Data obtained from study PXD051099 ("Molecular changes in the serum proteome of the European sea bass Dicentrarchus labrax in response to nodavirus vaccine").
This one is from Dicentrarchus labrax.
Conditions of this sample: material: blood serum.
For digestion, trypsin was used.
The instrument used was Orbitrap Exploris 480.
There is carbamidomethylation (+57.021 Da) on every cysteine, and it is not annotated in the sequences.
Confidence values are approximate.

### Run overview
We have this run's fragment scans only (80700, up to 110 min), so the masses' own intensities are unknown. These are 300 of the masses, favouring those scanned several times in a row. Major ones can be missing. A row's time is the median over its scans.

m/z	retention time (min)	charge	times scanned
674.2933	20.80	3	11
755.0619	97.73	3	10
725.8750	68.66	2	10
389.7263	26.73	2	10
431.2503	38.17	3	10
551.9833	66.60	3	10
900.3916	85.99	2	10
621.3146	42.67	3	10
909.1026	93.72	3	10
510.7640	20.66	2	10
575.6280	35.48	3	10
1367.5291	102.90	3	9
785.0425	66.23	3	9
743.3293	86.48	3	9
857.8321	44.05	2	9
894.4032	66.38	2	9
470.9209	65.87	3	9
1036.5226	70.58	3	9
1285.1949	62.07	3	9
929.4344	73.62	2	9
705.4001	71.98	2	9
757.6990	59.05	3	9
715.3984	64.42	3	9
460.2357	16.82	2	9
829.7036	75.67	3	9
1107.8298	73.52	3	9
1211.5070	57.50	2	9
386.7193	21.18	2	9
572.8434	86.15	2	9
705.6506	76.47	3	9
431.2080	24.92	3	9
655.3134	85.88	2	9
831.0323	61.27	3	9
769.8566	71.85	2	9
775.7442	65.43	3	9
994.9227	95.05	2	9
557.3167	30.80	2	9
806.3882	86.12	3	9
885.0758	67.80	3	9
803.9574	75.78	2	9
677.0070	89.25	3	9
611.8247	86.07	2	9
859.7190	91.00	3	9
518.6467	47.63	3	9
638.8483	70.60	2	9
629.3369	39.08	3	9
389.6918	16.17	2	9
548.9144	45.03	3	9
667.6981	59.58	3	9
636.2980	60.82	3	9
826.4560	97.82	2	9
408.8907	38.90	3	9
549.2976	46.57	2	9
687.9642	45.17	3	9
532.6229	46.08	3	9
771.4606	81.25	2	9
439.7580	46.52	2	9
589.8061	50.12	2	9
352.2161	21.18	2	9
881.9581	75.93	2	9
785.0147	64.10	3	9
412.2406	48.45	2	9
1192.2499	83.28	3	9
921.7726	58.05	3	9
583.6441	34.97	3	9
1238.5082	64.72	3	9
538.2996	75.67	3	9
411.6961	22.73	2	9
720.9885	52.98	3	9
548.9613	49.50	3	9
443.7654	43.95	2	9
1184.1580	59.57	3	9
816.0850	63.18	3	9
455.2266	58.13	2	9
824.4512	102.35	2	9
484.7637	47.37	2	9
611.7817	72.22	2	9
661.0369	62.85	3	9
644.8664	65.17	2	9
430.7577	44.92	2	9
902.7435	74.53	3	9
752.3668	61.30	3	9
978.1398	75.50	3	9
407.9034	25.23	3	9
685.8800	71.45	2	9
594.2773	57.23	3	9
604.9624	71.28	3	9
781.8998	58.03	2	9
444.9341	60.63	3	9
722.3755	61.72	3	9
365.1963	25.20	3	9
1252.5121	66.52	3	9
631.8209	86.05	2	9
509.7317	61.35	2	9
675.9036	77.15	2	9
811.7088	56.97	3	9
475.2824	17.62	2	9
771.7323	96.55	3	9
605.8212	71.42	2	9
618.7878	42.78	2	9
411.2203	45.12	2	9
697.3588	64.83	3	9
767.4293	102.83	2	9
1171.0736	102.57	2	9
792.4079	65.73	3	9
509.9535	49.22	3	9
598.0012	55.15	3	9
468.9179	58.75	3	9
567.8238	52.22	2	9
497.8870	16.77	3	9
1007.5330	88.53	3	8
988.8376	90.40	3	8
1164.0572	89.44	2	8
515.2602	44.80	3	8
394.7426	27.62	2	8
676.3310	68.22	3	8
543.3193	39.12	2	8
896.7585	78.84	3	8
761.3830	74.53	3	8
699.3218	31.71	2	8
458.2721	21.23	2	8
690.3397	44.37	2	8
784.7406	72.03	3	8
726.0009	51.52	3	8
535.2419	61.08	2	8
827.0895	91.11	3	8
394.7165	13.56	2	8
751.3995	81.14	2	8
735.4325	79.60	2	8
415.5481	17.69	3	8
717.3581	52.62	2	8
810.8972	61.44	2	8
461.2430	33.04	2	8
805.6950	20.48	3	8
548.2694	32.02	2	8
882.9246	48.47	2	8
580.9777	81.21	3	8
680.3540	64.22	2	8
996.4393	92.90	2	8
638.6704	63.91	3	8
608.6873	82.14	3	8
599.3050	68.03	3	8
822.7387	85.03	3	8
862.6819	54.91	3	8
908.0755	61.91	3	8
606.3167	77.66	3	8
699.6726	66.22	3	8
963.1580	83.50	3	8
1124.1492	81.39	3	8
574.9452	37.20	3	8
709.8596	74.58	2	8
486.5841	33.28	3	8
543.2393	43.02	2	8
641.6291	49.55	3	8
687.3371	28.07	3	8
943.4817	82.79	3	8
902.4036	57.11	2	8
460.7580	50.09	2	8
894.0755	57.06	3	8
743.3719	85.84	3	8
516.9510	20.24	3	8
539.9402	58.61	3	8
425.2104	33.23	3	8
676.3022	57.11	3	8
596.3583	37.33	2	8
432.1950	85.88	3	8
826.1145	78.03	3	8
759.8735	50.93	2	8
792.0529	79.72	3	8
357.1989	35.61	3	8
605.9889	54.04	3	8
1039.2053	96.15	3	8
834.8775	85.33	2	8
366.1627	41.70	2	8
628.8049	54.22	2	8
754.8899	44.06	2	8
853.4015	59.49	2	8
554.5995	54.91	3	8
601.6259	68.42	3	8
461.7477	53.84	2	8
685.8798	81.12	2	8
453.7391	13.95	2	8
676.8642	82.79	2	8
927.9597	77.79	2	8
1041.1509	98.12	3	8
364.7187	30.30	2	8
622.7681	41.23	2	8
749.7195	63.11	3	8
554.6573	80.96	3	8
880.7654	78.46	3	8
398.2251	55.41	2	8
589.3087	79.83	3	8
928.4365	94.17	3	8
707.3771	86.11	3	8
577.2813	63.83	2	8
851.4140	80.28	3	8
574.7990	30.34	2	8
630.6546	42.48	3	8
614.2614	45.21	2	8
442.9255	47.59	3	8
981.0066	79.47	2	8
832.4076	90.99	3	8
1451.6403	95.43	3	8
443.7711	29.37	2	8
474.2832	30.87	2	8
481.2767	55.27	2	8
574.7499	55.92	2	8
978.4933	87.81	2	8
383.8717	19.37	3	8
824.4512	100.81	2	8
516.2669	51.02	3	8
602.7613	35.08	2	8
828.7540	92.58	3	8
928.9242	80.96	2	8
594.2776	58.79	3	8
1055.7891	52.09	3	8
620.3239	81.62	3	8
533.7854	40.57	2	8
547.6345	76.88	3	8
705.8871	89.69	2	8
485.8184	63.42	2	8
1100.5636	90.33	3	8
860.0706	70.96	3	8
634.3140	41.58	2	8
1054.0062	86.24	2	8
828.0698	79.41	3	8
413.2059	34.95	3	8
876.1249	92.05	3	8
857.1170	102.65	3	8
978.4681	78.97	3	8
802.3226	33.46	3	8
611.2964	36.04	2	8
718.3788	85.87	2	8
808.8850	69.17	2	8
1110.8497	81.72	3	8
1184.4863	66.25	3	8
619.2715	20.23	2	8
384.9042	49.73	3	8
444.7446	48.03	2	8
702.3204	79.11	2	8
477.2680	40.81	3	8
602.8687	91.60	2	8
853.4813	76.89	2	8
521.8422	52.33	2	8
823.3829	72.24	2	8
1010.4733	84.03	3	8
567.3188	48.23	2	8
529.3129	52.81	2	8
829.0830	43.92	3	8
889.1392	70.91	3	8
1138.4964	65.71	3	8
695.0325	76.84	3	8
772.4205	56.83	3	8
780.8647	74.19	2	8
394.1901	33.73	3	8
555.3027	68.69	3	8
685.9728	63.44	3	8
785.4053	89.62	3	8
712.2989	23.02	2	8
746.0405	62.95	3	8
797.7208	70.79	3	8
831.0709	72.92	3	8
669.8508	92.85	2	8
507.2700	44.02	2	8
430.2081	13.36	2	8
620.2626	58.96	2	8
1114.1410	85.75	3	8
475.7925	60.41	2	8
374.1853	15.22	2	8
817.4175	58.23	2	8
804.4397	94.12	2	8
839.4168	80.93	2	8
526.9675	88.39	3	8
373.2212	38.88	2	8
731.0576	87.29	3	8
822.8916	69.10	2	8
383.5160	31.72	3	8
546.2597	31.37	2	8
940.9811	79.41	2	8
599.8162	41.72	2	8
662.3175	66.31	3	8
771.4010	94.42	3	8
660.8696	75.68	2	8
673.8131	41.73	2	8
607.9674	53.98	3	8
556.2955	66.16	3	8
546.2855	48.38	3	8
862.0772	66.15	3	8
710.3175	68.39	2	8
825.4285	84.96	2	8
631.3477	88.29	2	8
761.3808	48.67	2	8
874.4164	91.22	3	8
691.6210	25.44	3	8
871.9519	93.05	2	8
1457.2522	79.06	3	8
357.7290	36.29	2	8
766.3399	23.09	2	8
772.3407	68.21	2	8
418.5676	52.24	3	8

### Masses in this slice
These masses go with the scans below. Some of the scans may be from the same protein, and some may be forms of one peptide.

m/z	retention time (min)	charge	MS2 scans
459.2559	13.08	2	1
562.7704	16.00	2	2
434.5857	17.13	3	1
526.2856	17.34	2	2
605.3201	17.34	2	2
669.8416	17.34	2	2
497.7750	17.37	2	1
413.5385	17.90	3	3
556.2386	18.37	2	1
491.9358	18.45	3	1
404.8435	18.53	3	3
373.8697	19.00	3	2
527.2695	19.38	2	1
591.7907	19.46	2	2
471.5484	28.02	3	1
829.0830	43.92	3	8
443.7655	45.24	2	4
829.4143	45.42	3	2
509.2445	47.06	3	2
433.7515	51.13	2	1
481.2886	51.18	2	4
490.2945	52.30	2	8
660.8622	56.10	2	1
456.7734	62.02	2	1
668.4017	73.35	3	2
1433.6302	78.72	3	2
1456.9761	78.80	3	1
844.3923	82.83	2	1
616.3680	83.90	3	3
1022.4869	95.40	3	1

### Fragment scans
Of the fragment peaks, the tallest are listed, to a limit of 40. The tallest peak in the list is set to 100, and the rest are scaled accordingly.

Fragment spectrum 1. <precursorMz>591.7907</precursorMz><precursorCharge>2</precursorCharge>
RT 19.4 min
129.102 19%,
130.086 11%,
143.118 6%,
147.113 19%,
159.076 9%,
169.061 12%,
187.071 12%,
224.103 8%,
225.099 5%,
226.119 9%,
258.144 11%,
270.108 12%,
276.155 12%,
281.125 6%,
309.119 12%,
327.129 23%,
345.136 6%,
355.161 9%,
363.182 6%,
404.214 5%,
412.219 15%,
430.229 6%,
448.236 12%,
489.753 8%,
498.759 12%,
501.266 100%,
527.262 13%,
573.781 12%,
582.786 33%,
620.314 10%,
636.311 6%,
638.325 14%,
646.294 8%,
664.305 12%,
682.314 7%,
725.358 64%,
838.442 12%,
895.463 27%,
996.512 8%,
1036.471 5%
Ranking:
1. EGTGISHPQEK	very strong, 99%
Matched peaks: 129.10 [y1-18], 130.09 [y1-17], 147.11 [y1], 159.08 [a2], 169.06 [b2-18], 187.07 [b2], 225.10 [int(SH)], 226.12 [int(PQ)], 258.14 [y2-18], 270.11 [b3-18], 276.16 [y2], 327.13 [b4-18], 355.16 [int(PQE)], 363.18 [y6^2], 404.21 [y3], 448.24 [y8^2], 489.75 [y9-18^2], 498.76 [y9^2], 501.27 [y4], 582.79 [precursor-18^2], 620.31 [y5-18], 638.33 [y5], 664.31 [b7-18], 682.31 [b7], 725.36 [y6], 838.44 [y7], 895.46 [y8], 996.51 [y9], 1036.47 [b10]

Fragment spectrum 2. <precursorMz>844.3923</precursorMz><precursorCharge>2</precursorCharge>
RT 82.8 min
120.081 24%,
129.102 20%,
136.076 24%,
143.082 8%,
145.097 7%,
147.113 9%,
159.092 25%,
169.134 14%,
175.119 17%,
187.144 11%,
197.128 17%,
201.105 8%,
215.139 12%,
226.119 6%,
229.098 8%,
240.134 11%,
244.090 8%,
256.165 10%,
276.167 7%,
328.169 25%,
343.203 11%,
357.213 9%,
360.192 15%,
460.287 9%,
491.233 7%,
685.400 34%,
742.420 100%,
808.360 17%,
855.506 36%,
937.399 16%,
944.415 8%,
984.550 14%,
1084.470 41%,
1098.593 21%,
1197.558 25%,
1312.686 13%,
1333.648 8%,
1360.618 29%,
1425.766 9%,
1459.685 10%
Ranking:
1. MPVYLFEGESWSSR	very strong, 99%
Matched peaks: 120.08 [immonium F], 136.08 [immonium Y], 159.09 [immonium W], 175.12 [y1], 201.11 [a2], 229.10 [b2], 328.17 [b3], 360.19 [int(PVY)], 491.23 [b4], 808.36 [y7], 937.40 [y8], 1084.47 [y9], 1197.56 [y10], 1360.62 [y11], 1459.69 [y12]

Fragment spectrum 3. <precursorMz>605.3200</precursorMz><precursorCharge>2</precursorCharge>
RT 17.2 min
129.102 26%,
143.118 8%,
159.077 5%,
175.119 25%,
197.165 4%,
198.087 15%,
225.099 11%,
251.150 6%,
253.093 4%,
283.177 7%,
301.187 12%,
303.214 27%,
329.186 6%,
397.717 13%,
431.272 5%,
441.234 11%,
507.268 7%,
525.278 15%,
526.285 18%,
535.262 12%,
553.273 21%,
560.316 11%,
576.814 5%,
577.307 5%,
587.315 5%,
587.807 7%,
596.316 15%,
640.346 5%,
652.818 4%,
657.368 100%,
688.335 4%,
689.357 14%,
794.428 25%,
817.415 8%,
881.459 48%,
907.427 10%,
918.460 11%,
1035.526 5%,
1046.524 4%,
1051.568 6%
Ranking:
1. GTGISHPQEKR	very strong, 99%
Matched peaks: 159.08 [b2], 175.12 [y1], 198.09 [b3-18], 225.10 [int(SH)], 301.19 [a4], 303.21 [y2], 329.19 [b4], 397.72 [y6^2], 441.23 [y7^2], 525.28 [a6], 526.29 [y9^2], 535.26 [b6-18], 553.27 [b6], 560.32 [y4], 576.81 [y10^2], 596.32 [precursor-18^2], 640.35 [y5-17], 657.37 [y5], 794.43 [y6], 881.46 [y7], 907.43 [b9], 1035.53 [b10], 1051.57 [y9]

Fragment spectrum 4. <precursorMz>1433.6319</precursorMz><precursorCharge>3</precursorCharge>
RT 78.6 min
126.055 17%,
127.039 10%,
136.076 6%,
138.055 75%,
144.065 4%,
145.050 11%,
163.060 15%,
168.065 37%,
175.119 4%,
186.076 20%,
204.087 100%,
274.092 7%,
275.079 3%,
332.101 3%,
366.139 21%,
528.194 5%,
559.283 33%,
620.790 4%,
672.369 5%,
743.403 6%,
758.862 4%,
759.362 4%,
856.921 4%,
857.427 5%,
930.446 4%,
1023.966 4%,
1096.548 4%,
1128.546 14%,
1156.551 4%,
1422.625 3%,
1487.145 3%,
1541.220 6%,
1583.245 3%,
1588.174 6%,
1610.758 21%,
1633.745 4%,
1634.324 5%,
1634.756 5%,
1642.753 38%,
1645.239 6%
Ranking:
1. AVYYNNTPIADM[Oxidation]PVYLFEGESWSSRR, glycosylated (about 1216 Da of glycan, composition uncertain), taking the precursor as the M+1 isotope peak	strong, 90%
Matched peaks: 136.08 [immonium Y], 138.06 [oxonium HexNAc fragment], 144.07 [oxonium HexNAc fragment], 168.07 [oxonium HexNAc-2H2O], 175.12 [y1], 186.08 [oxonium HexNAc-H2O], 204.09 [oxonium HexNAc], 366.14 [oxonium HexHexNAc], 528.19 [oxonium Hex2HexNAc], 620.79 [y10^2], 758.86 [y12^2], 759.36 [y12^2 iso1], 856.92 [y14^2], 857.43 [y14^2 iso1], 930.45 [y15^2], 1096.55 [y19-64^2], 1128.55 [y19^2], 1541.22 [Y0^2], 1642.75 [Y1^2]

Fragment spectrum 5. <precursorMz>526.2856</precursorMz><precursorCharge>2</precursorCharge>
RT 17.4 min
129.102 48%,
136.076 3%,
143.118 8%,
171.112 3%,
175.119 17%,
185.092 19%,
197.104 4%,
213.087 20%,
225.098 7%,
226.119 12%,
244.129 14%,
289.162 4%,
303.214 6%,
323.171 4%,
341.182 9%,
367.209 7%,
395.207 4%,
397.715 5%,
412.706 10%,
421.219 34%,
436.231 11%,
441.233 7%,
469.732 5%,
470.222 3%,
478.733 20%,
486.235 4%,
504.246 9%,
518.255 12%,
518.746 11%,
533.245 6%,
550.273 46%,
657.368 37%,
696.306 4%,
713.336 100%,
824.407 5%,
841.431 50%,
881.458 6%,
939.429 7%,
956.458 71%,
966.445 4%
Compared with scan 3, the neutral mass is about 158.07 Da lighter. Recurring here: that scan's y1, y2, y5, y6^2, y7 and y7^2. Shifted by that mass: scan 3's b4 to 171.11 (b2 here), b6 to 395.21 (b4 here).
Ranking:
1. GISHPQEKR	moderate, 80%
2. other	very weak, 20%
Matched peaks: 143.12 [a2], 171.11 [b2], 175.12 [y1], 303.21 [y2], 367.21 [a4], 395.21 [b4], 397.72 [y6^2], 441.23 [y7^2], 657.37 [y5], 881.46 [y7]

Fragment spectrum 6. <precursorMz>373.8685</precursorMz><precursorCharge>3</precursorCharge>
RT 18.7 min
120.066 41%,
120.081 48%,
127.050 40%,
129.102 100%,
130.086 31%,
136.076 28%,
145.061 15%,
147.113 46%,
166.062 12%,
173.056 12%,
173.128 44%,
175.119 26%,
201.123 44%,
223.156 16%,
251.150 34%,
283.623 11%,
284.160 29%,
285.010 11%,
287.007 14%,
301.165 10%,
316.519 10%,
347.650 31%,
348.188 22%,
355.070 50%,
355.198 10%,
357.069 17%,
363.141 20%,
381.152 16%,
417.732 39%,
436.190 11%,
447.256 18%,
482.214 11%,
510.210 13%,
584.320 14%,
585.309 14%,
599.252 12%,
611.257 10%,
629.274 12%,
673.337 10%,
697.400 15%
Ranking:
1. GDIHLHVSNK	very strong, 99%
Matched peaks: 129.10 [y1-18], 130.09 [y1-17], 145.06 [a2], 147.11 [y1], 173.06 [b2], 316.52 [y8^3], 348.19 [y3], 417.73 [y7^2], 447.26 [y4], 584.32 [y5], 673.34 [b6], 697.40 [y6]

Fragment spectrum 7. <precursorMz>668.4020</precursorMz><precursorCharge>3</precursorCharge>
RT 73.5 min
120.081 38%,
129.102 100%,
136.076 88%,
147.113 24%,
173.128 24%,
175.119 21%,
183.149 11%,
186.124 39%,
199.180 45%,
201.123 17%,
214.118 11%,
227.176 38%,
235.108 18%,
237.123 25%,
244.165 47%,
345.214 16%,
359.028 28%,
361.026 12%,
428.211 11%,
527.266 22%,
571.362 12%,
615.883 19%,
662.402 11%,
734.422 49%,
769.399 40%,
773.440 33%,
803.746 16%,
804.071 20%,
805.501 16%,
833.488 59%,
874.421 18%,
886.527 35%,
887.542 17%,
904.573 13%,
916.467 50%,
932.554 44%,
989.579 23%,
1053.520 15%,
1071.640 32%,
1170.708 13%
Ranking:
1. RITISYVVGKLSIIDTPK	very strong, 99%
Matched peaks: 129.10 [y1-18], 136.08 [immonium Y], 147.11 [y1], 173.13 [int(IS-28)], 186.12 [b3^2], 199.18 [int(II-28)], 201.12 [int(IS)], 227.18 [int(II)], 244.17 [y2], 345.21 [y3], 571.36 [b5], 615.88 [b11^2], 662.40 [precursor-18^3], 734.42 [b6], 773.44 [y7], 833.49 [b7], 886.53 [y8], 932.55 [b8], 989.58 [b9], 1071.64 [y10], 1170.71 [y11]

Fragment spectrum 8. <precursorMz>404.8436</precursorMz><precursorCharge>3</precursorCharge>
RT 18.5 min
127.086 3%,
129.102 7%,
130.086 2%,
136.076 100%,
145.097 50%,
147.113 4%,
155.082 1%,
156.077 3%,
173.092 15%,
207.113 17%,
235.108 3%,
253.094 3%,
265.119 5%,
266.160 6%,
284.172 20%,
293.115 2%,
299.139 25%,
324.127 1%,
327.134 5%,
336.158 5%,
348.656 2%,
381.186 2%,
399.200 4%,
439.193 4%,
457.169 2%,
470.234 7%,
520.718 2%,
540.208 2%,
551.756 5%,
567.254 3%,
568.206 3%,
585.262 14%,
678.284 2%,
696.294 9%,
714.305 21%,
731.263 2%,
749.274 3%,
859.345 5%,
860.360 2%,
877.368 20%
Ranking:
1. TAYYEDADHK	very strong, 99%
Matched peaks: 129.10 [y1-18], 130.09 [y1-17], 136.08 [immonium Y], 145.10 [a2], 147.11 [y1], 155.08 [b2-18], 173.09 [b2], 207.11 [int(AY-28)], 235.11 [int(AY)], 253.09 [int(DH)], 265.12 [int(YE-28)], 266.16 [y2-18], 284.17 [y2], 293.12 [int(YE)], 299.14 [int(YY-28)], 327.13 [int(YY)], 336.16 [b3], 381.19 [y3-18], 399.20 [y3], 439.19 [y7^2], 470.23 [y4], 520.72 [y8^2], 567.25 [y5-18], 585.26 [y5], 696.29 [y6-18], 714.31 [y6], 877.37 [y7]

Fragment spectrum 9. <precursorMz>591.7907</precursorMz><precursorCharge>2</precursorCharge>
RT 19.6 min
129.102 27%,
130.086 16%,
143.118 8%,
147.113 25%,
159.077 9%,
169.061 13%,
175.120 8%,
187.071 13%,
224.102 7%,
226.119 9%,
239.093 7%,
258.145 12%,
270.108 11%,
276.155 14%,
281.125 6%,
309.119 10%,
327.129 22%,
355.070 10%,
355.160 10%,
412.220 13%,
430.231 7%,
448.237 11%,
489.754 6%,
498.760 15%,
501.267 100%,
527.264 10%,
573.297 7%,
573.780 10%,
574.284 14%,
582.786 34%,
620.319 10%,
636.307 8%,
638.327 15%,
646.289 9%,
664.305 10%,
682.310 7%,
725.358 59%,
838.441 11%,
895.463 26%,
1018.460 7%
Same precursor as scan 1 and at about the same time. The peaks in common include that scan's y2, y4, y5, y6, y7, y8, y8^2 and y9^2.
Ranking:
1. EGTGISHPQEK	very strong, 99%
Matched peaks: 129.10 [y1-18], 130.09 [y1-17], 147.11 [y1], 159.08 [a2], 169.06 [b2-18], 187.07 [b2], 226.12 [int(PQ)], 258.15 [y2-18], 270.11 [b3-18], 276.16 [y2], 327.13 [b4-18], 355.16 [int(PQE)], 448.24 [y8^2], 489.75 [y9-18^2], 498.76 [y9^2], 501.27 [y4], 582.79 [precursor-18^2], 620.32 [y5-18], 638.33 [y5], 664.31 [b7-18], 682.31 [b7], 725.36 [y6], 838.44 [y7], 895.46 [y8], 1018.46 [b10-18]

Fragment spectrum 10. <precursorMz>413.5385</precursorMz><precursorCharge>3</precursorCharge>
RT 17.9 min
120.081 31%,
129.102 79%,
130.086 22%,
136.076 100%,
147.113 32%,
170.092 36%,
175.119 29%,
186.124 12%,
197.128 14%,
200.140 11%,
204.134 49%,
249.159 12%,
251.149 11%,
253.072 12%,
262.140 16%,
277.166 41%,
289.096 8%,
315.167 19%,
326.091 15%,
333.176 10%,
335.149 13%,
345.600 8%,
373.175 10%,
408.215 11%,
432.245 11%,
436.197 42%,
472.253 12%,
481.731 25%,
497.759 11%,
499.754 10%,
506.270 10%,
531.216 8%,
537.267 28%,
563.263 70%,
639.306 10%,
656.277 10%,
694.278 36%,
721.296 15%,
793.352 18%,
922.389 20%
Ranking:
1. IYDRGSN[Deamidated]VEGK	strong, 90%
Matched peaks: 129.10 [y1-18], 130.09 [y1-17], 136.08 [immonium Y], 147.11 [y1], 186.12 [y2-18], 204.13 [y2], 249.16 [a2], 315.17 [y3-18], 333.18 [y3], 432.25 [y4], 481.73 [y9^2], 563.26 [y10^2]

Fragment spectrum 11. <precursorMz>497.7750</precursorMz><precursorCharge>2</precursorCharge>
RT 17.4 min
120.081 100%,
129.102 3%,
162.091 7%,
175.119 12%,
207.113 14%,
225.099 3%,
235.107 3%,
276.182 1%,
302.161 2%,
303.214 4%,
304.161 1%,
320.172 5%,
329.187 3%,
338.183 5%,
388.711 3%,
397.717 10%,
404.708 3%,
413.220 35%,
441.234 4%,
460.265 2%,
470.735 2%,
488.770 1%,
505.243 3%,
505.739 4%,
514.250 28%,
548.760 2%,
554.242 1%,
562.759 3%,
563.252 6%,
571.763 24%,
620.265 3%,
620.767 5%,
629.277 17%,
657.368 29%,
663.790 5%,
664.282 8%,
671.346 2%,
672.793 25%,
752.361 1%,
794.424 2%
Against scan 3, the neutral mass is about 215.09 Da lighter. Shared peaks include scan 3's y1, y2, y5, y6, y6^2 and y7^2. Shifted by that mass: that scan's b6 to 338.18 (b3 here).
Ranking:
1. ISHPQEKR	very strong, 98%
Matched peaks: 175.12 [y1], 303.21 [y2], 320.17 [b3-18], 329.19 [y5^2], 338.18 [b3], 388.71 [y6-18^2], 397.72 [y6^2], 441.23 [y7^2], 488.77 [precursor-18^2], 657.37 [y5], 794.42 [y6]

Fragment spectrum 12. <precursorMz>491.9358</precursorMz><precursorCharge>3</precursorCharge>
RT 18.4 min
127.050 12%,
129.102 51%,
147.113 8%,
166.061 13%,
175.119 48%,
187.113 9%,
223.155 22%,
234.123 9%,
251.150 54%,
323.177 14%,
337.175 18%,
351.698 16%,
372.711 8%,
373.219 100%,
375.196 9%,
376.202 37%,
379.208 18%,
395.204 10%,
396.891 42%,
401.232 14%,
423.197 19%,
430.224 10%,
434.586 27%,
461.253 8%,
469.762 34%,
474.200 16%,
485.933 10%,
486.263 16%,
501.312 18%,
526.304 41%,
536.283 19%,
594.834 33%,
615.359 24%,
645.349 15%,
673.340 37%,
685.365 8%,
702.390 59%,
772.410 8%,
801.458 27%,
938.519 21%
Relative to scan 6, this peptide measures about 354.20 Da heavier. Recurring here: scan 6's b6. Shifted by that mass, divided by the ion's charge: that scan's y1 to 501.31 (y4 here), y3 to 702.39 (y6 here), y4 to 801.46 (y7 here), y5 to 938.52 (y8 here), y7^2 to 594.83 (y10^2 here).
Ranking:
1. GDIHLHVSNKPTR	very strong, 99%
Matched peaks: 175.12 [y1], 187.11 [y3^2], 223.16 [int(IH-28)], 251.15 [int(IH)], 337.18 [b6^2], 351.70 [y6^2], 373.22 [y3], 395.20 [a4], 396.89 [y10^3], 401.23 [y7^2], 423.20 [b4], 430.22 [b8^2], 434.59 [y11^3], 461.25 [y8-17^2], 469.76 [y8^2], 485.93 [precursor-18^3], 486.26 [precursor-17^3], 501.31 [y4], 526.30 [y9^2], 536.28 [b5], 594.83 [y10^2], 615.36 [y5], 645.35 [a6], 673.34 [b6], 685.37 [y6-17], 702.39 [y6], 772.41 [b7], 801.46 [y7], 938.52 [y8]

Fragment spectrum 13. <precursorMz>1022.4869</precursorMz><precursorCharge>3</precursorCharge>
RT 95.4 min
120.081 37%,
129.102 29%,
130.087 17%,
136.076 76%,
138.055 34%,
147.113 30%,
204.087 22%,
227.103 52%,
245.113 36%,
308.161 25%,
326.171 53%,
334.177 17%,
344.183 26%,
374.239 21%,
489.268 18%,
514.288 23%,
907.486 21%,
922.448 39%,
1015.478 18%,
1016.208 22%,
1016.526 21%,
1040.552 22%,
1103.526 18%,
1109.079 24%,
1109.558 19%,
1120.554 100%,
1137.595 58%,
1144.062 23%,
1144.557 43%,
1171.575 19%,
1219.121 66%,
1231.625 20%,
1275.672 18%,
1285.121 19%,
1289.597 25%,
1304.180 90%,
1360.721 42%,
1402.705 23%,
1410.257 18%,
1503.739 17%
Ranking:
1. AVYYNNTPIADMPVYLFEGESWSSRR	weak, 60%
2. other	weak, 40%
Matched peaks: 120.08 [immonium F], 136.08 [immonium Y], 334.18 [b3], 922.45 [y15^2], 1015.48 [y17^2], 1120.55 [y19^2], 1285.12 [y22^2]

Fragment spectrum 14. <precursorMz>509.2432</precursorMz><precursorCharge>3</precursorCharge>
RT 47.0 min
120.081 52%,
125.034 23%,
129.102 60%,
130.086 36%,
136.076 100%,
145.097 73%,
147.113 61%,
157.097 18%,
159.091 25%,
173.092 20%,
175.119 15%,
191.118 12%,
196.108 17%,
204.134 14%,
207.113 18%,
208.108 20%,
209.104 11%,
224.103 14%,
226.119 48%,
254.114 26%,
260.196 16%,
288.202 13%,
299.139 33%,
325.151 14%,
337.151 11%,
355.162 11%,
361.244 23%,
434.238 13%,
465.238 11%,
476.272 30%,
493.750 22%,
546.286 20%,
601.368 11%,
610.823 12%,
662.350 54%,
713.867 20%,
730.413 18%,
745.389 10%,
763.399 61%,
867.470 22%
Ranking: no peptide assigned

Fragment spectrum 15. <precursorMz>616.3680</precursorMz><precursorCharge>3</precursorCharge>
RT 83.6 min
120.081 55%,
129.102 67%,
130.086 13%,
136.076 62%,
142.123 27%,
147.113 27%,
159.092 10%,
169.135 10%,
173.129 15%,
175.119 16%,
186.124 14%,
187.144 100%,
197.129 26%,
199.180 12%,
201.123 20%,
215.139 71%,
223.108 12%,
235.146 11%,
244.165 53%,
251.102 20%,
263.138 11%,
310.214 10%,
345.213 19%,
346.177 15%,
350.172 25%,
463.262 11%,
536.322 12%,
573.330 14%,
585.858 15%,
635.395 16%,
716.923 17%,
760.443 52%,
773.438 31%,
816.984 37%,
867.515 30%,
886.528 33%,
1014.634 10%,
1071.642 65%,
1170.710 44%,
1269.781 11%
Compared with scan 7, the neutral mass is about 156.10 Da lighter. Shared peaks include scan 7's y1, y2, y3, y7, y8, y10 and y11.
Ranking:
1. ITISYVVGKLSIIDTPK	very strong, 99%
Matched peaks: 129.10 [y1-18], 130.09 [y1-17], 136.08 [immonium Y], 147.11 [y1], 173.13 [int(IS-28)], 186.12 [int(GK)], 187.14 [a2], 197.13 [b2-18], 201.12 [int(IS)], 215.14 [b2], 223.11 [int(SY-28)], 235.15 [int(YV-28)], 244.17 [y2], 251.10 [int(SY)], 263.14 [int(YV)], 310.21 [b3-18], 345.21 [y3], 350.17 [int(SYV)], 536.32 [y10^2], 573.33 [y5], 585.86 [y11^2], 635.40 [y12^2], 716.92 [y13^2], 760.44 [y14^2], 773.44 [y7], 816.98 [y15^2], 867.52 [y16^2], 886.53 [y8], 1014.63 [y9], 1071.64 [y10], 1170.71 [y11], 1269.78 [y12]

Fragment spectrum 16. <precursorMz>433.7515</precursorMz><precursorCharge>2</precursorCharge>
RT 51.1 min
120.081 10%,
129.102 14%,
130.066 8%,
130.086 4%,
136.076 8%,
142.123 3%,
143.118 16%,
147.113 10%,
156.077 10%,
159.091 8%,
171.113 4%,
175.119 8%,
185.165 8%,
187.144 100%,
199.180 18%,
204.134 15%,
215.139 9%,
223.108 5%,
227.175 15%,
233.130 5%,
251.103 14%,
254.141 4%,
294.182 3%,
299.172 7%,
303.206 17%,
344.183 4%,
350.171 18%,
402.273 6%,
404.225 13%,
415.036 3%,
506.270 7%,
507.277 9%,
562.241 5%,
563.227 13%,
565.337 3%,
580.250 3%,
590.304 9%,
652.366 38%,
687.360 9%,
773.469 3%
Ranking:
1. TISYVVGK	very strong, 99%
Matched peaks: 129.10 [y1-18], 130.09 [y1-17], 136.08 [immonium Y], 147.11 [y1], 187.14 [a2], 204.13 [y2], 215.14 [b2], 223.11 [int(SY-28)], 251.10 [int(SY)], 303.21 [y3], 350.17 [int(SYV)], 402.27 [y4], 565.34 [y5], 652.37 [y6]

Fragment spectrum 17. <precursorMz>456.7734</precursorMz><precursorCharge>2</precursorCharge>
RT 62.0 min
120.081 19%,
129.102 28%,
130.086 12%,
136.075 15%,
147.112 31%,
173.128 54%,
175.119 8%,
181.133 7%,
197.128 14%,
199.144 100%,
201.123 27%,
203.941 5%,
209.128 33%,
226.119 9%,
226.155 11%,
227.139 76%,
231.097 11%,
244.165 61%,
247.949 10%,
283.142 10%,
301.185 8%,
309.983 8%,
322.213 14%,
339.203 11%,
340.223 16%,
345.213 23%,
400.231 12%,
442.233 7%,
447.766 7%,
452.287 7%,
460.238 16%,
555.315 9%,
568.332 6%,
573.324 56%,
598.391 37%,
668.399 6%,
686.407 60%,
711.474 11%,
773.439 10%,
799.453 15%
Against scan 15, the neutral mass is about 934.55 Da lighter. Recurring here: scan 15's y1, y2, y3, y5 and y7.
Ranking:
1. [Delta:H(2)C(2)]-LSIIDTPK	moderate, 80%
2. other	very weak, 20%
Matched peaks: 129.10 [y1-18], 130.09 [y1-17], 147.11 [y1], 173.13 [int(SI-28)], 199.14 [a2], 201.12 [int(SI)], 209.13 [b2-18], 226.16 [y2-18], 227.14 [b2], 244.17 [y2], 322.21 [b3-18], 340.22 [b3], 345.21 [y3], 442.23 [y4-18], 447.77 [precursor-18^2], 460.24 [y4], 555.32 [y5-18], 568.33 [b5], 573.32 [y5], 668.40 [y6-18], 686.41 [y6], 773.44 [y7]

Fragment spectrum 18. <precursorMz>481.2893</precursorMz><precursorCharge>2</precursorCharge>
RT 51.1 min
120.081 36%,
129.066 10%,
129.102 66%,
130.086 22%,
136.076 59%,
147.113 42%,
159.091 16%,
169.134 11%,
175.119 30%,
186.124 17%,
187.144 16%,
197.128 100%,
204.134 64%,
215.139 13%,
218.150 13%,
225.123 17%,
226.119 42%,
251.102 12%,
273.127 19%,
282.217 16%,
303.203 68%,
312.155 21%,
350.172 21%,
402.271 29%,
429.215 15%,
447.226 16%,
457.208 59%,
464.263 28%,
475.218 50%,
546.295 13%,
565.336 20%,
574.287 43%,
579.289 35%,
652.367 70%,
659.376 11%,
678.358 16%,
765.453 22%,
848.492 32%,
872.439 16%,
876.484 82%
Relative to scan 16, the neutral mass is about 95.08 Da heavier. The peaks in common include scan 16's y1, y2, y3, y4, y5 and y6.
Ranking:
1. IT[Dehydrated]ISYVVGK	strong, 90%
Matched peaks: 129.10 [y1-18], 130.09 [y1-17], 136.08 [immonium Y], 147.11 [y1], 169.13 [a2], 186.12 [y2-18], 197.13 [b2], 204.13 [y2], 251.10 [int(SY)], 282.22 [a3], 303.20 [y3], 350.17 [int(SYV)], 402.27 [y4], 447.23 [int(T[Dehydrated]ISY)], 565.34 [y5], 652.37 [y6], 659.38 [b6], 765.45 [y7], 848.49 [y8]

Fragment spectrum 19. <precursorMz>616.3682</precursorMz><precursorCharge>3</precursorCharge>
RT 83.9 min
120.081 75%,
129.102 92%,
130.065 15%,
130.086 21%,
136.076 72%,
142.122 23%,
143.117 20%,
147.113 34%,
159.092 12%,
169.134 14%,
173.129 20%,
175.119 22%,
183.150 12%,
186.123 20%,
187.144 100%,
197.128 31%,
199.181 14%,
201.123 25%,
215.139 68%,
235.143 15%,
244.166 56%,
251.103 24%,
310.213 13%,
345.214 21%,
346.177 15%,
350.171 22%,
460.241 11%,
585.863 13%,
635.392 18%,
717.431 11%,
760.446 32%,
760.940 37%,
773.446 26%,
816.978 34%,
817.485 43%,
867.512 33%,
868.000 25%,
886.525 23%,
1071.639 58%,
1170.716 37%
The same precursor as scan 15 and at about the same time. Shared peaks include that scan's y8, y10, y11, y11^2, y12^2, y14^2, y15^2 and y16^2.
Ranking:
1. ITISYVVGKLSIIDTPK	very strong, 99%
Matched peaks: 129.10 [y1-18], 130.09 [y1-17], 136.08 [immonium Y], 147.11 [y1], 173.13 [int(IS-28)], 186.12 [int(GK)], 187.14 [a2], 197.13 [b2-18], 201.12 [int(IS)], 215.14 [b2], 244.17 [y2], 251.10 [int(SY)], 310.21 [b3-18], 345.21 [y3], 350.17 [int(SYV)], 460.24 [y4], 585.86 [y11^2], 635.39 [y12^2], 760.45 [y14^2], 773.45 [y7], 816.98 [y15^2], 817.49 [y15^2 iso1], 867.51 [y16^2], 886.53 [y8], 1071.64 [y10], 1170.72 [y11]

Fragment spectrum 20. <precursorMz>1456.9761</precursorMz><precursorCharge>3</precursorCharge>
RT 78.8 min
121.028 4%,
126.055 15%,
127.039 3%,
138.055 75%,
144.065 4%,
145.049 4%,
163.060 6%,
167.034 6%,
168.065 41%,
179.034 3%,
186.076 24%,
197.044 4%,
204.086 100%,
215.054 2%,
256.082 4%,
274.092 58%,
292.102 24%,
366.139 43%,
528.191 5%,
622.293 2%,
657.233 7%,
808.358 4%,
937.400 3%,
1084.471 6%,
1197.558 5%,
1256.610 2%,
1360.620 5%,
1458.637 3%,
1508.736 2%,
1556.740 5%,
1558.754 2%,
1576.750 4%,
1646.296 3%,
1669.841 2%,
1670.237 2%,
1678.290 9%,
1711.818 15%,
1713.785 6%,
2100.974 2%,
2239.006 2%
Ranking:
1. VKAVYYNNTPIADM[Oxidation]PVYLFEGESWSSR carrying about 1216 Da of N-glycan of unsettled composition	strong, 90%
Matched peaks: 138.06 [oxonium HexNAc fragment], 144.07 [oxonium HexNAc fragment], 168.07 [oxonium HexNAc-2H2O], 186.08 [oxonium HexNAc-H2O], 204.09 [oxonium HexNAc], 366.14 [oxonium HexHexNAc], 528.19 [oxonium Hex2HexNAc], 622.29 [y5], 808.36 [y7], 937.40 [y8], 1084.47 [y9], 1197.56 [y10], 1360.62 [y11], 1556.74 [y13], 1576.75 [Y0^2], 1678.29 [Y1^2]

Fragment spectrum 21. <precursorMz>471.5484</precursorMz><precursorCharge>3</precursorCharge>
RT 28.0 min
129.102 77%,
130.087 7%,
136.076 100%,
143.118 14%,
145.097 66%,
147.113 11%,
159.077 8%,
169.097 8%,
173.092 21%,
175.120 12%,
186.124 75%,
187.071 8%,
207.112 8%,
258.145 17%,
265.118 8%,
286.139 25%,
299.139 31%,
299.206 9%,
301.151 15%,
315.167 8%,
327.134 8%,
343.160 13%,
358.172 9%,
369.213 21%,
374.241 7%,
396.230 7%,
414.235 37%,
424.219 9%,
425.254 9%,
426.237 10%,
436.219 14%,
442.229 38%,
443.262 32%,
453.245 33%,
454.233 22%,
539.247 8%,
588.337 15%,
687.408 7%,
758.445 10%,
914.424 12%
Compared with scan 8, the neutral mass is about 200.11 Da heavier. Recurring here: scan 8's b2. Moved by the same mass, divided by the ion's charge: scan 8's y6 to 914.42 (y8 here), y7^2 to 539.25 (y9^2 here).
Ranking:
1. TAYYEDADHKLS	weak, 60%
2. other	weak, 40%
Matched peaks: 136.08 [immonium Y], 145.10 [a2], 173.09 [b2], 539.25 [y9^2], 914.42 [y8]

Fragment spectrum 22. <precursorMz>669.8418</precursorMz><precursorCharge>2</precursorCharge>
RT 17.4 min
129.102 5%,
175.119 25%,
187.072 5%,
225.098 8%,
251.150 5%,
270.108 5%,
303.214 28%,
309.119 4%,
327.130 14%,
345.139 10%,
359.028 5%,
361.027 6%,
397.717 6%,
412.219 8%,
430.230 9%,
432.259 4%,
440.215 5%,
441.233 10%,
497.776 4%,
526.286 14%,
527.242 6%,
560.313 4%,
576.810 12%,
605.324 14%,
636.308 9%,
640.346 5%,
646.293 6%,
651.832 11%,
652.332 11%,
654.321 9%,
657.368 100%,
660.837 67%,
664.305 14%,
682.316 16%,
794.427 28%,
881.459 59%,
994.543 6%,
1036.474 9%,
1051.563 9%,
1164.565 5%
Relative to scan 3, the neutral mass is about 129.04 Da heavier. Shared peaks include that scan's y5, y6, y6^2, y7, y7^2, y9, y9^2 and y10^2. Shifted by that mass: that scan's b6 to 682.32 (b7 here), b9 to 1036.47 (b10 here), b10 to 1164.57 (b11 here).
Ranking:
1. EGTGISHPQEKR	very strong, 99%
Matched peaks: 175.12 [y1], 187.07 [b2], 225.10 [int(SH)], 270.11 [b3-18], 303.21 [y2], 327.13 [b4-18], 345.14 [b4], 397.72 [y6^2], 432.26 [y3], 440.22 [b5-18], 441.23 [y7^2], 497.78 [y8^2], 526.29 [y9^2], 527.24 [b6-18], 560.31 [y4], 576.81 [y10^2], 605.32 [y11^2], 640.35 [y5-17], 654.32 [a7], 657.37 [y5], 660.84 [precursor-18^2], 664.31 [b7-18], 682.32 [b7], 794.43 [y6], 881.46 [y7], 994.54 [y8], 1036.47 [b10], 1051.56 [y9], 1164.57 [b11]

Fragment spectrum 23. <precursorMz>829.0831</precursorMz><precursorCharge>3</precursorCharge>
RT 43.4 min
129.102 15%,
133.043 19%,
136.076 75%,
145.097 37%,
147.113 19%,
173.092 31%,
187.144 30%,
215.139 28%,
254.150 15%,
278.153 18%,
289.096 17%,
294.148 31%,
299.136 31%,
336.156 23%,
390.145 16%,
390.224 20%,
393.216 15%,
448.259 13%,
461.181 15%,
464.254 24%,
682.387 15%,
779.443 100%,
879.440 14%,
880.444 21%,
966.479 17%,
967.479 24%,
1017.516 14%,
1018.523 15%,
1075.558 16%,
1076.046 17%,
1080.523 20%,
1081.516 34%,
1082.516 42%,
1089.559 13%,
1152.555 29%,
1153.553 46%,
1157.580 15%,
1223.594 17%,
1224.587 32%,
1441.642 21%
Relative to scan 8, this peptide measures about 1272.72 Da heavier. The peaks in common include scan 8's b2, b3 and y1.
Ranking:
1. TAYYEDADHKLSLAQPPSLHTK	weak, 60%
2. other	weak, 40%
Matched peaks: 129.10 [y1-18], 136.08 [immonium Y], 145.10 [a2], 147.11 [y1], 173.09 [b2], 336.16 [b3], 390.22 [y7^2], 682.39 [y6], 779.44 [y7]

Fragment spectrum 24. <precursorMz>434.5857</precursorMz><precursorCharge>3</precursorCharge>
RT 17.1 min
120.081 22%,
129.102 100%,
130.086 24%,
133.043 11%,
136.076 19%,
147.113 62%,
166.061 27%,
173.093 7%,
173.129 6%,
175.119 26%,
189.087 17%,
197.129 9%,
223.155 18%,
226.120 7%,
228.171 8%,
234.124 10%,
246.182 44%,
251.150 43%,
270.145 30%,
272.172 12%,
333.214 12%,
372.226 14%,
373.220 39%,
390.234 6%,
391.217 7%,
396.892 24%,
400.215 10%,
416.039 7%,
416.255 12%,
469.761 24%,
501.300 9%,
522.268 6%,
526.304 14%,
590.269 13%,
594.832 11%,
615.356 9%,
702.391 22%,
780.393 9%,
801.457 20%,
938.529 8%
Compared with scan 12, this peptide measures about 172.05 Da lighter. Recurring here: that scan's y3, y5, y6, y7, y8^2, y9^2, y10^2 and y10^3. Moved by the same mass: scan 12's b4 to 251.15 (b2 here).
Ranking:
1. IHLHVSNKPTR	very strong, 99%
Matched peaks: 175.12 [y1], 223.16 [a2], 251.15 [b2], 373.22 [y3], 396.89 [y10^3], 469.76 [y8^2], 526.30 [y9^2], 594.83 [y10^2], 615.36 [y5], 702.39 [y6], 801.46 [y7]

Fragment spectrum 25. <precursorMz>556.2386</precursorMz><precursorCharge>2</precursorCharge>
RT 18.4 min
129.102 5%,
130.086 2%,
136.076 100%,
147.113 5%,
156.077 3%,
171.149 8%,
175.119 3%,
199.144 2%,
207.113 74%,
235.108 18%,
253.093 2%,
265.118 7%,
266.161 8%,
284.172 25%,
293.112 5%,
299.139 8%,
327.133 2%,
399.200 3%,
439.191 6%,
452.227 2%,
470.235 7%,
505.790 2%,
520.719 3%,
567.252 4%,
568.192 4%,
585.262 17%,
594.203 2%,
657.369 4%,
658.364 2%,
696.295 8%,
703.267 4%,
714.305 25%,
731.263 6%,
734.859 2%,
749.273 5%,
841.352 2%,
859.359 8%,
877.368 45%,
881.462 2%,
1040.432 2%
Compared with scan 8, the neutral mass is about 101.05 Da lighter. The peaks in common include that scan's y2, y3, y4, y5, y6, y7, y7^2 and y8^2. Shifted by that mass: scan 8's b3 to 235.11 (b2 here).
Ranking:
1. AYYEDADHK	very strong, 99%
Matched peaks: 129.10 [y1-18], 130.09 [y1-17], 136.08 [immonium Y], 147.11 [y1], 207.11 [a2], 235.11 [b2], 253.09 [int(DH)], 265.12 [int(YE-28)], 266.16 [y2-18], 284.17 [y2], 293.11 [int(YE)], 299.14 [int(YY-28)], 327.13 [int(YY)], 399.20 [y3], 439.19 [y7^2], 452.23 [y4-18], 470.24 [y4], 520.72 [y8^2], 567.25 [y5-18], 585.26 [y5], 696.30 [y6-18], 714.31 [y6], 859.36 [y7-18], 877.37 [y7], 1040.43 [y8]

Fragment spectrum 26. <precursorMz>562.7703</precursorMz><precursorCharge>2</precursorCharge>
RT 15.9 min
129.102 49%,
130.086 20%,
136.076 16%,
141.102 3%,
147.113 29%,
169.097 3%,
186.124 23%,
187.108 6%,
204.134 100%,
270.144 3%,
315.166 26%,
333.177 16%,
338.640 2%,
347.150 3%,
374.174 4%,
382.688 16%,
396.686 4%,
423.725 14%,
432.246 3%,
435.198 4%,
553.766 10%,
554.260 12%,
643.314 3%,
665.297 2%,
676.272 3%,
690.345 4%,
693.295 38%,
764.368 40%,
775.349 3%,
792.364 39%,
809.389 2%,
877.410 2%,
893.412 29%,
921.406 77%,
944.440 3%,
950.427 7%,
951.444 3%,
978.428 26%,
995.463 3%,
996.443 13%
Against scan 10, this peptide measures about 114.07 Da lighter. Shared peaks include scan 10's y1, y2, y3 and y4.
Ranking:
1. YDRGSNVEGK	very strong, 99%
Matched peaks: 129.10 [y1-18], 130.09 [y1-17], 136.08 [immonium Y], 147.11 [y1], 186.12 [y2-18], 187.11 [y2-17], 204.13 [y2], 315.17 [y3-18], 333.18 [y3], 338.64 [b6-17^2], 347.15 [b6^2], 396.69 [b7^2], 423.73 [y8^2], 432.25 [y4], 435.20 [b3], 553.77 [precursor-18^2], 554.26 [precursor-17^2], 665.30 [a6], 676.27 [b6-17], 690.35 [y7], 693.30 [b6], 764.37 [a7], 792.36 [b7], 893.41 [a8], 921.41 [b8], 944.44 [y9-17], 950.43 [a9], 978.43 [b9]

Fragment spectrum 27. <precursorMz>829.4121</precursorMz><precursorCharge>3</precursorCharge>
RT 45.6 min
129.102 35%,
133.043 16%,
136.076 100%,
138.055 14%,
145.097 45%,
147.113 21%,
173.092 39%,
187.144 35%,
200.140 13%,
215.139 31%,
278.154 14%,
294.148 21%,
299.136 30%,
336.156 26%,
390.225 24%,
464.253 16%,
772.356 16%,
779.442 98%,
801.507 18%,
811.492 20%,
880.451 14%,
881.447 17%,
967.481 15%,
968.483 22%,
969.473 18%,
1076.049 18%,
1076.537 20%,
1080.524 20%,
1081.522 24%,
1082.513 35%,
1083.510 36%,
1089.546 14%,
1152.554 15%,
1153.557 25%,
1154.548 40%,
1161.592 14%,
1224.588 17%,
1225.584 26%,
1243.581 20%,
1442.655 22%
Relative to scan 8, the neutral mass is about 1273.71 Da heavier. Recurring here: scan 8's b2, b3 and y1. Shifted by that mass, divided by the ion's charge: scan 8's y7^2 to 1076.05 (y19^2 here).
Ranking:
1. TAYYEDADHKLSLAQ[Deamidated]PPSLHTK	weak, 50%
2. other	weak, 50%
Matched peaks: 129.10 [y1-18], 136.08 [immonium Y], 145.10 [a2], 147.11 [y1], 173.09 [b2], 336.16 [b3], 390.23 [y7^2], 779.44 [y7], 1076.05 [y19^2]

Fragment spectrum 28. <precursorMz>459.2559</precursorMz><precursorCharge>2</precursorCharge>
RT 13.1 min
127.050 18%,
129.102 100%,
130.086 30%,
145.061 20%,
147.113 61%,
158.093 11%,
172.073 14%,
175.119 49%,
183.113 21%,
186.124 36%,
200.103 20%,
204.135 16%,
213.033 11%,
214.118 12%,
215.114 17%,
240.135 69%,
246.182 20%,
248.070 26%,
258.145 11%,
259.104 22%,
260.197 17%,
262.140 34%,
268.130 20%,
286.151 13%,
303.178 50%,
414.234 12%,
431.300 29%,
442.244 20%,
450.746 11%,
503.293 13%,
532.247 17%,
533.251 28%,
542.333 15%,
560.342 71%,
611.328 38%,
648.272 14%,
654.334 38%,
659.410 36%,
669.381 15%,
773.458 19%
Ranking:
1. GSNVEGKVK	very strong, 99%
Matched peaks: 127.05 [b2-18], 129.10 [y1-18], 130.09 [y1-17], 145.06 [b2], 147.11 [y1], 246.18 [y2], 259.10 [b3], 414.23 [int(VEGK)], 431.30 [y4], 450.75 [precursor-17^2], 542.33 [y5-18], 560.34 [y5], 659.41 [y6], 773.46 [y7]

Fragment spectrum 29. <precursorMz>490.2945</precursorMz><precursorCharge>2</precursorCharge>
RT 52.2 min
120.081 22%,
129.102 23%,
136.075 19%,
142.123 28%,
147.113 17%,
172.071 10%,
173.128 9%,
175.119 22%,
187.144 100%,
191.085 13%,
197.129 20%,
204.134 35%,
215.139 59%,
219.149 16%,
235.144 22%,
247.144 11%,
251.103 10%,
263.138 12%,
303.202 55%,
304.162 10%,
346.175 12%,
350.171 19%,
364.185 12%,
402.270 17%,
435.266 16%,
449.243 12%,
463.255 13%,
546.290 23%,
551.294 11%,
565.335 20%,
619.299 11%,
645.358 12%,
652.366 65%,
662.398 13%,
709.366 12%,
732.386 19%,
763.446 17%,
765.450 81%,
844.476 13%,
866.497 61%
Compared with scan 18, this peptide measures about 18.01 Da heavier. Recurring here: scan 18's y1, y2, y3, y4, y5, y6 and y7. Shifted by that mass: that scan's b2 to 215.14, y8 to 866.50.
Ranking:
1. ITISYVVGK	very strong, 99%
Matched peaks: 129.10 [y1-18], 136.08 [immonium Y], 147.11 [y1], 187.14 [a2], 197.13 [b2-18], 204.13 [y2], 215.14 [b2], 235.14 [int(YV-28)], 251.10 [int(SY)], 263.14 [int(YV)], 303.20 [y3], 346.18 [int(ISY-18)], 350.17 [int(SYV)], 364.19 [int(ISY)], 402.27 [y4], 463.26 [int(ISYV)], 565.34 [y5], 652.37 [y6], 765.45 [y7], 866.50 [y8]

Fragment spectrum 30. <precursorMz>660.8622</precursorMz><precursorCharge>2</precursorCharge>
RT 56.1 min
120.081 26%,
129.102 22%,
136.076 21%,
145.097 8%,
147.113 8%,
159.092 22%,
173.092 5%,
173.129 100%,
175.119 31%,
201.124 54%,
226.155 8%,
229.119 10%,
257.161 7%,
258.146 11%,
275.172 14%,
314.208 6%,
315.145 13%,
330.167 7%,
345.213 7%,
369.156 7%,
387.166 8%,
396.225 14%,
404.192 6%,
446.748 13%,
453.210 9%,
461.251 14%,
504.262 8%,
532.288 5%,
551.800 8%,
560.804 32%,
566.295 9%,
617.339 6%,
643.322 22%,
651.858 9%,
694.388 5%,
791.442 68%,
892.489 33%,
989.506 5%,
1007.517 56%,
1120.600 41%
Ranking:
1. SIIDTPKIYDR	very strong, 99%
Matched peaks: 136.08 [immonium Y], 173.13 [a2], 175.12 [y1], 201.12 [b2], 226.16 [int(PK)], 229.12 [int(ID)], 314.21 [b3], 330.17 [int(IDT)], 396.23 [y6^2], 446.75 [y7^2], 453.21 [y3], 504.26 [y8^2], 551.80 [y9-18^2], 560.80 [y9^2], 566.30 [y4], 651.86 [precursor-18^2], 694.39 [y5], 791.44 [y6], 892.49 [y7], 989.51 [y8-18], 1007.52 [y8], 1120.60 [y9]

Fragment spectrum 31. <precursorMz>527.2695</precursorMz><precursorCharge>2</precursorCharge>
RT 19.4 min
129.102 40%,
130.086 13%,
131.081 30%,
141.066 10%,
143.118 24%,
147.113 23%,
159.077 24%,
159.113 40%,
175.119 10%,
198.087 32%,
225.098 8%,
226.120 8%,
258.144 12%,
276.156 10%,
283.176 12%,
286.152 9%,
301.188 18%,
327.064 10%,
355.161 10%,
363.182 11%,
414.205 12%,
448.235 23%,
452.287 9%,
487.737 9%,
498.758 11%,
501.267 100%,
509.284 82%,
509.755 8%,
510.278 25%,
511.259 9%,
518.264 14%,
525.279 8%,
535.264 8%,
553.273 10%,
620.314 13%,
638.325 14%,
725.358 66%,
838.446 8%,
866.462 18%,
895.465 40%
Compared with scan 1, this peptide measures about 129.04 Da lighter. Shared peaks include that scan's y4, y5, y6, y6^2, y7, y8, y8^2 and y9^2. Moved by the same mass: scan 1's b7 to 553.27 (b6 here).
Ranking:
1. GTGISHPQEK	very strong, 99%
Matched peaks: 129.10 [y1-18], 130.09 [y1-17], 131.08 [a2], 141.07 [b2-18], 147.11 [y1], 159.08 [b2], 198.09 [b3-18], 225.10 [int(SH)], 226.12 [int(PQ)], 258.14 [y2-18], 276.16 [y2], 355.16 [int(PQE)], 363.18 [y6^2], 448.24 [y8^2], 498.76 [y9^2], 501.27 [y4], 518.26 [precursor-18^2], 525.28 [a6], 535.26 [b6-18], 553.27 [b6], 620.31 [y5-18], 638.33 [y5], 725.36 [y6], 838.45 [y7], 895.47 [y8]

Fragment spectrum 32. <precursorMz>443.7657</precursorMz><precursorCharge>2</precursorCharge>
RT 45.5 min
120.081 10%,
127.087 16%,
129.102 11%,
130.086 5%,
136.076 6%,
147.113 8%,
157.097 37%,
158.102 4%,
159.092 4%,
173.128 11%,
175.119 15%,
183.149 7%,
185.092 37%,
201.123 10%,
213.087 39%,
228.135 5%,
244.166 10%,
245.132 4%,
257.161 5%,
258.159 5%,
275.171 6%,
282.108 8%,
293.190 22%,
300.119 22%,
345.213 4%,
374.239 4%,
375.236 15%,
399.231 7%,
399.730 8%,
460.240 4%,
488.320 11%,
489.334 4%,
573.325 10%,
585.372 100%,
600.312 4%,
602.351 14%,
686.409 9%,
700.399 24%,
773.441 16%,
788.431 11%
Compared with scan 15, the neutral mass is about 960.57 Da lighter. Shared peaks include scan 15's y1, y2, y3, y5 and y7.
Ranking:
1. LSIIDTPK	very strong, 99%
Matched peaks: 129.10 [y1-18], 130.09 [y1-17], 147.11 [y1], 173.13 [a2], 201.12 [b2], 244.17 [y2], 345.21 [y3], 460.24 [y4], 573.33 [y5], 686.41 [y6], 773.44 [y7]

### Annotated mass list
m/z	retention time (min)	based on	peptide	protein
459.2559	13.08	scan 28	GSNVEGKVK	Alpha-2-macroglobulin (A0A8P4G730)
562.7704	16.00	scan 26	YDRGSNVEGK	Alpha-2-macroglobulin (A0A8P4G730)
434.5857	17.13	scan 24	IHLHVSNKPTR	Alpha-2-macroglobulin (A0A8P4G730)
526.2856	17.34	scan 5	GISHPQEKR (uncertain)	Alpha-2-macroglobulin (A0A8P4G730), if the peptide is right
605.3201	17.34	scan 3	GTGISHPQEKR	Alpha-2-macroglobulin (A0A8P4G730)
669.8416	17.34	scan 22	EGTGISHPQEKR	Alpha-2-macroglobulin (A0A8P4G730)
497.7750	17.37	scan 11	ISHPQEKR	Alpha-2-macroglobulin (A0A8P4G730)
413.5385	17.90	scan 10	IYDRGSN[Deamidated]VEGK	Alpha-2-macroglobulin (A0A8P4G730)
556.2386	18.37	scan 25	AYYEDADHK	Alpha-2-macroglobulin (A0A8P4G730)
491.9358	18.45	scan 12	GDIHLHVSNKPTR	Alpha-2-macroglobulin (A0A8P4G730)
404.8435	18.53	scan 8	TAYYEDADHK	Alpha-2-macroglobulin (A0A8P4G730)
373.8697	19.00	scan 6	GDIHLHVSNK	Alpha-2-macroglobulin (A0A8P4G730)
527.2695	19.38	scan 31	GTGISHPQEK	Alpha-2-macroglobulin (A0A8P4G730)
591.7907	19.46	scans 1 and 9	EGTGISHPQEK	Alpha-2-macroglobulin (A0A8P4G730)
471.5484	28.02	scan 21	TAYYEDADHKLS (uncertain)	Alpha-2-macroglobulin (A0A8P4G730), if the peptide is right
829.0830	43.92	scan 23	TAYYEDADHKLSLAQPPSLHTK (uncertain)	Alpha-2-macroglobulin (A0A8P4G730), if the peptide is right
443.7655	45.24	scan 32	LSIIDTPK	Alpha-2-macroglobulin (A0A8P4G730)
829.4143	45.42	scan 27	TAYYEDADHKLSLAQ[Deamidated]PPSLHTK (uncertain)	Alpha-2-macroglobulin (A0A8P4G730), if the peptide is right
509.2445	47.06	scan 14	unknown	-
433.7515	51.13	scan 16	TISYVVGK	Alpha-2-macroglobulin (A0A8P4G730)
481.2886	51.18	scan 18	IT[Dehydrated]ISYVVGK	Alpha-2-macroglobulin (A0A8P4G730)
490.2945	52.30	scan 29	ITISYVVGK	Alpha-2-macroglobulin (A0A8P4G730)
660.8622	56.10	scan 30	SIIDTPKIYDR	Alpha-2-macroglobulin (A0A8P4G730)
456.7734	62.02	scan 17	[Delta:H(2)C(2)]-LSIIDTPK (uncertain)	Alpha-2-macroglobulin (A0A8P4G730), if the peptide is right
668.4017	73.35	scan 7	RITISYVVGKLSIIDTPK	Alpha-2-macroglobulin (A0A8P4G730)
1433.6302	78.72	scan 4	AVYYNNTPIADM[Oxidation]PVYLFEGESWSSRR, glycosylated (about 1216 Da of glycan, composition uncertain), taking the precursor as the M+1 isotope peak	Alpha-2-macroglobulin (A0A8P4G730)
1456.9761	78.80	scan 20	VKAVYYNNTPIADM[Oxidation]PVYLFEGESWSSR plus an N-glycan near 1216 Da; its composition is open	Alpha-2-macroglobulin (A0A8P4G730)
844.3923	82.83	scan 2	MPVYLFEGESWSSR	Alpha-2-macroglobulin (A0A8P4G730)
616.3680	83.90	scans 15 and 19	ITISYVVGKLSIIDTPK	Alpha-2-macroglobulin (A0A8P4G730)
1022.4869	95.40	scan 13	AVYYNNTPIADMPVYLFEGESWSSRR (uncertain)	Alpha-2-macroglobulin (A0A8P4G730), if the peptide is right

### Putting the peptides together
- Scans 1, 2, 3, 4, 6, 7, 8, 9, 10, 11, 12, 15, 16, 18, 19, 20, 22, 24, 25, 26, 28, 29, 30, 31 and 32: 22 peptides of Alpha-2-macroglobulin (LOC127362165, A0A8P4G730). These scans cover residues 337-404, 427-439 and 446-455 of its 1460 residues. Scans 5, 13, 17, 21, 23 and 27 may belong here too.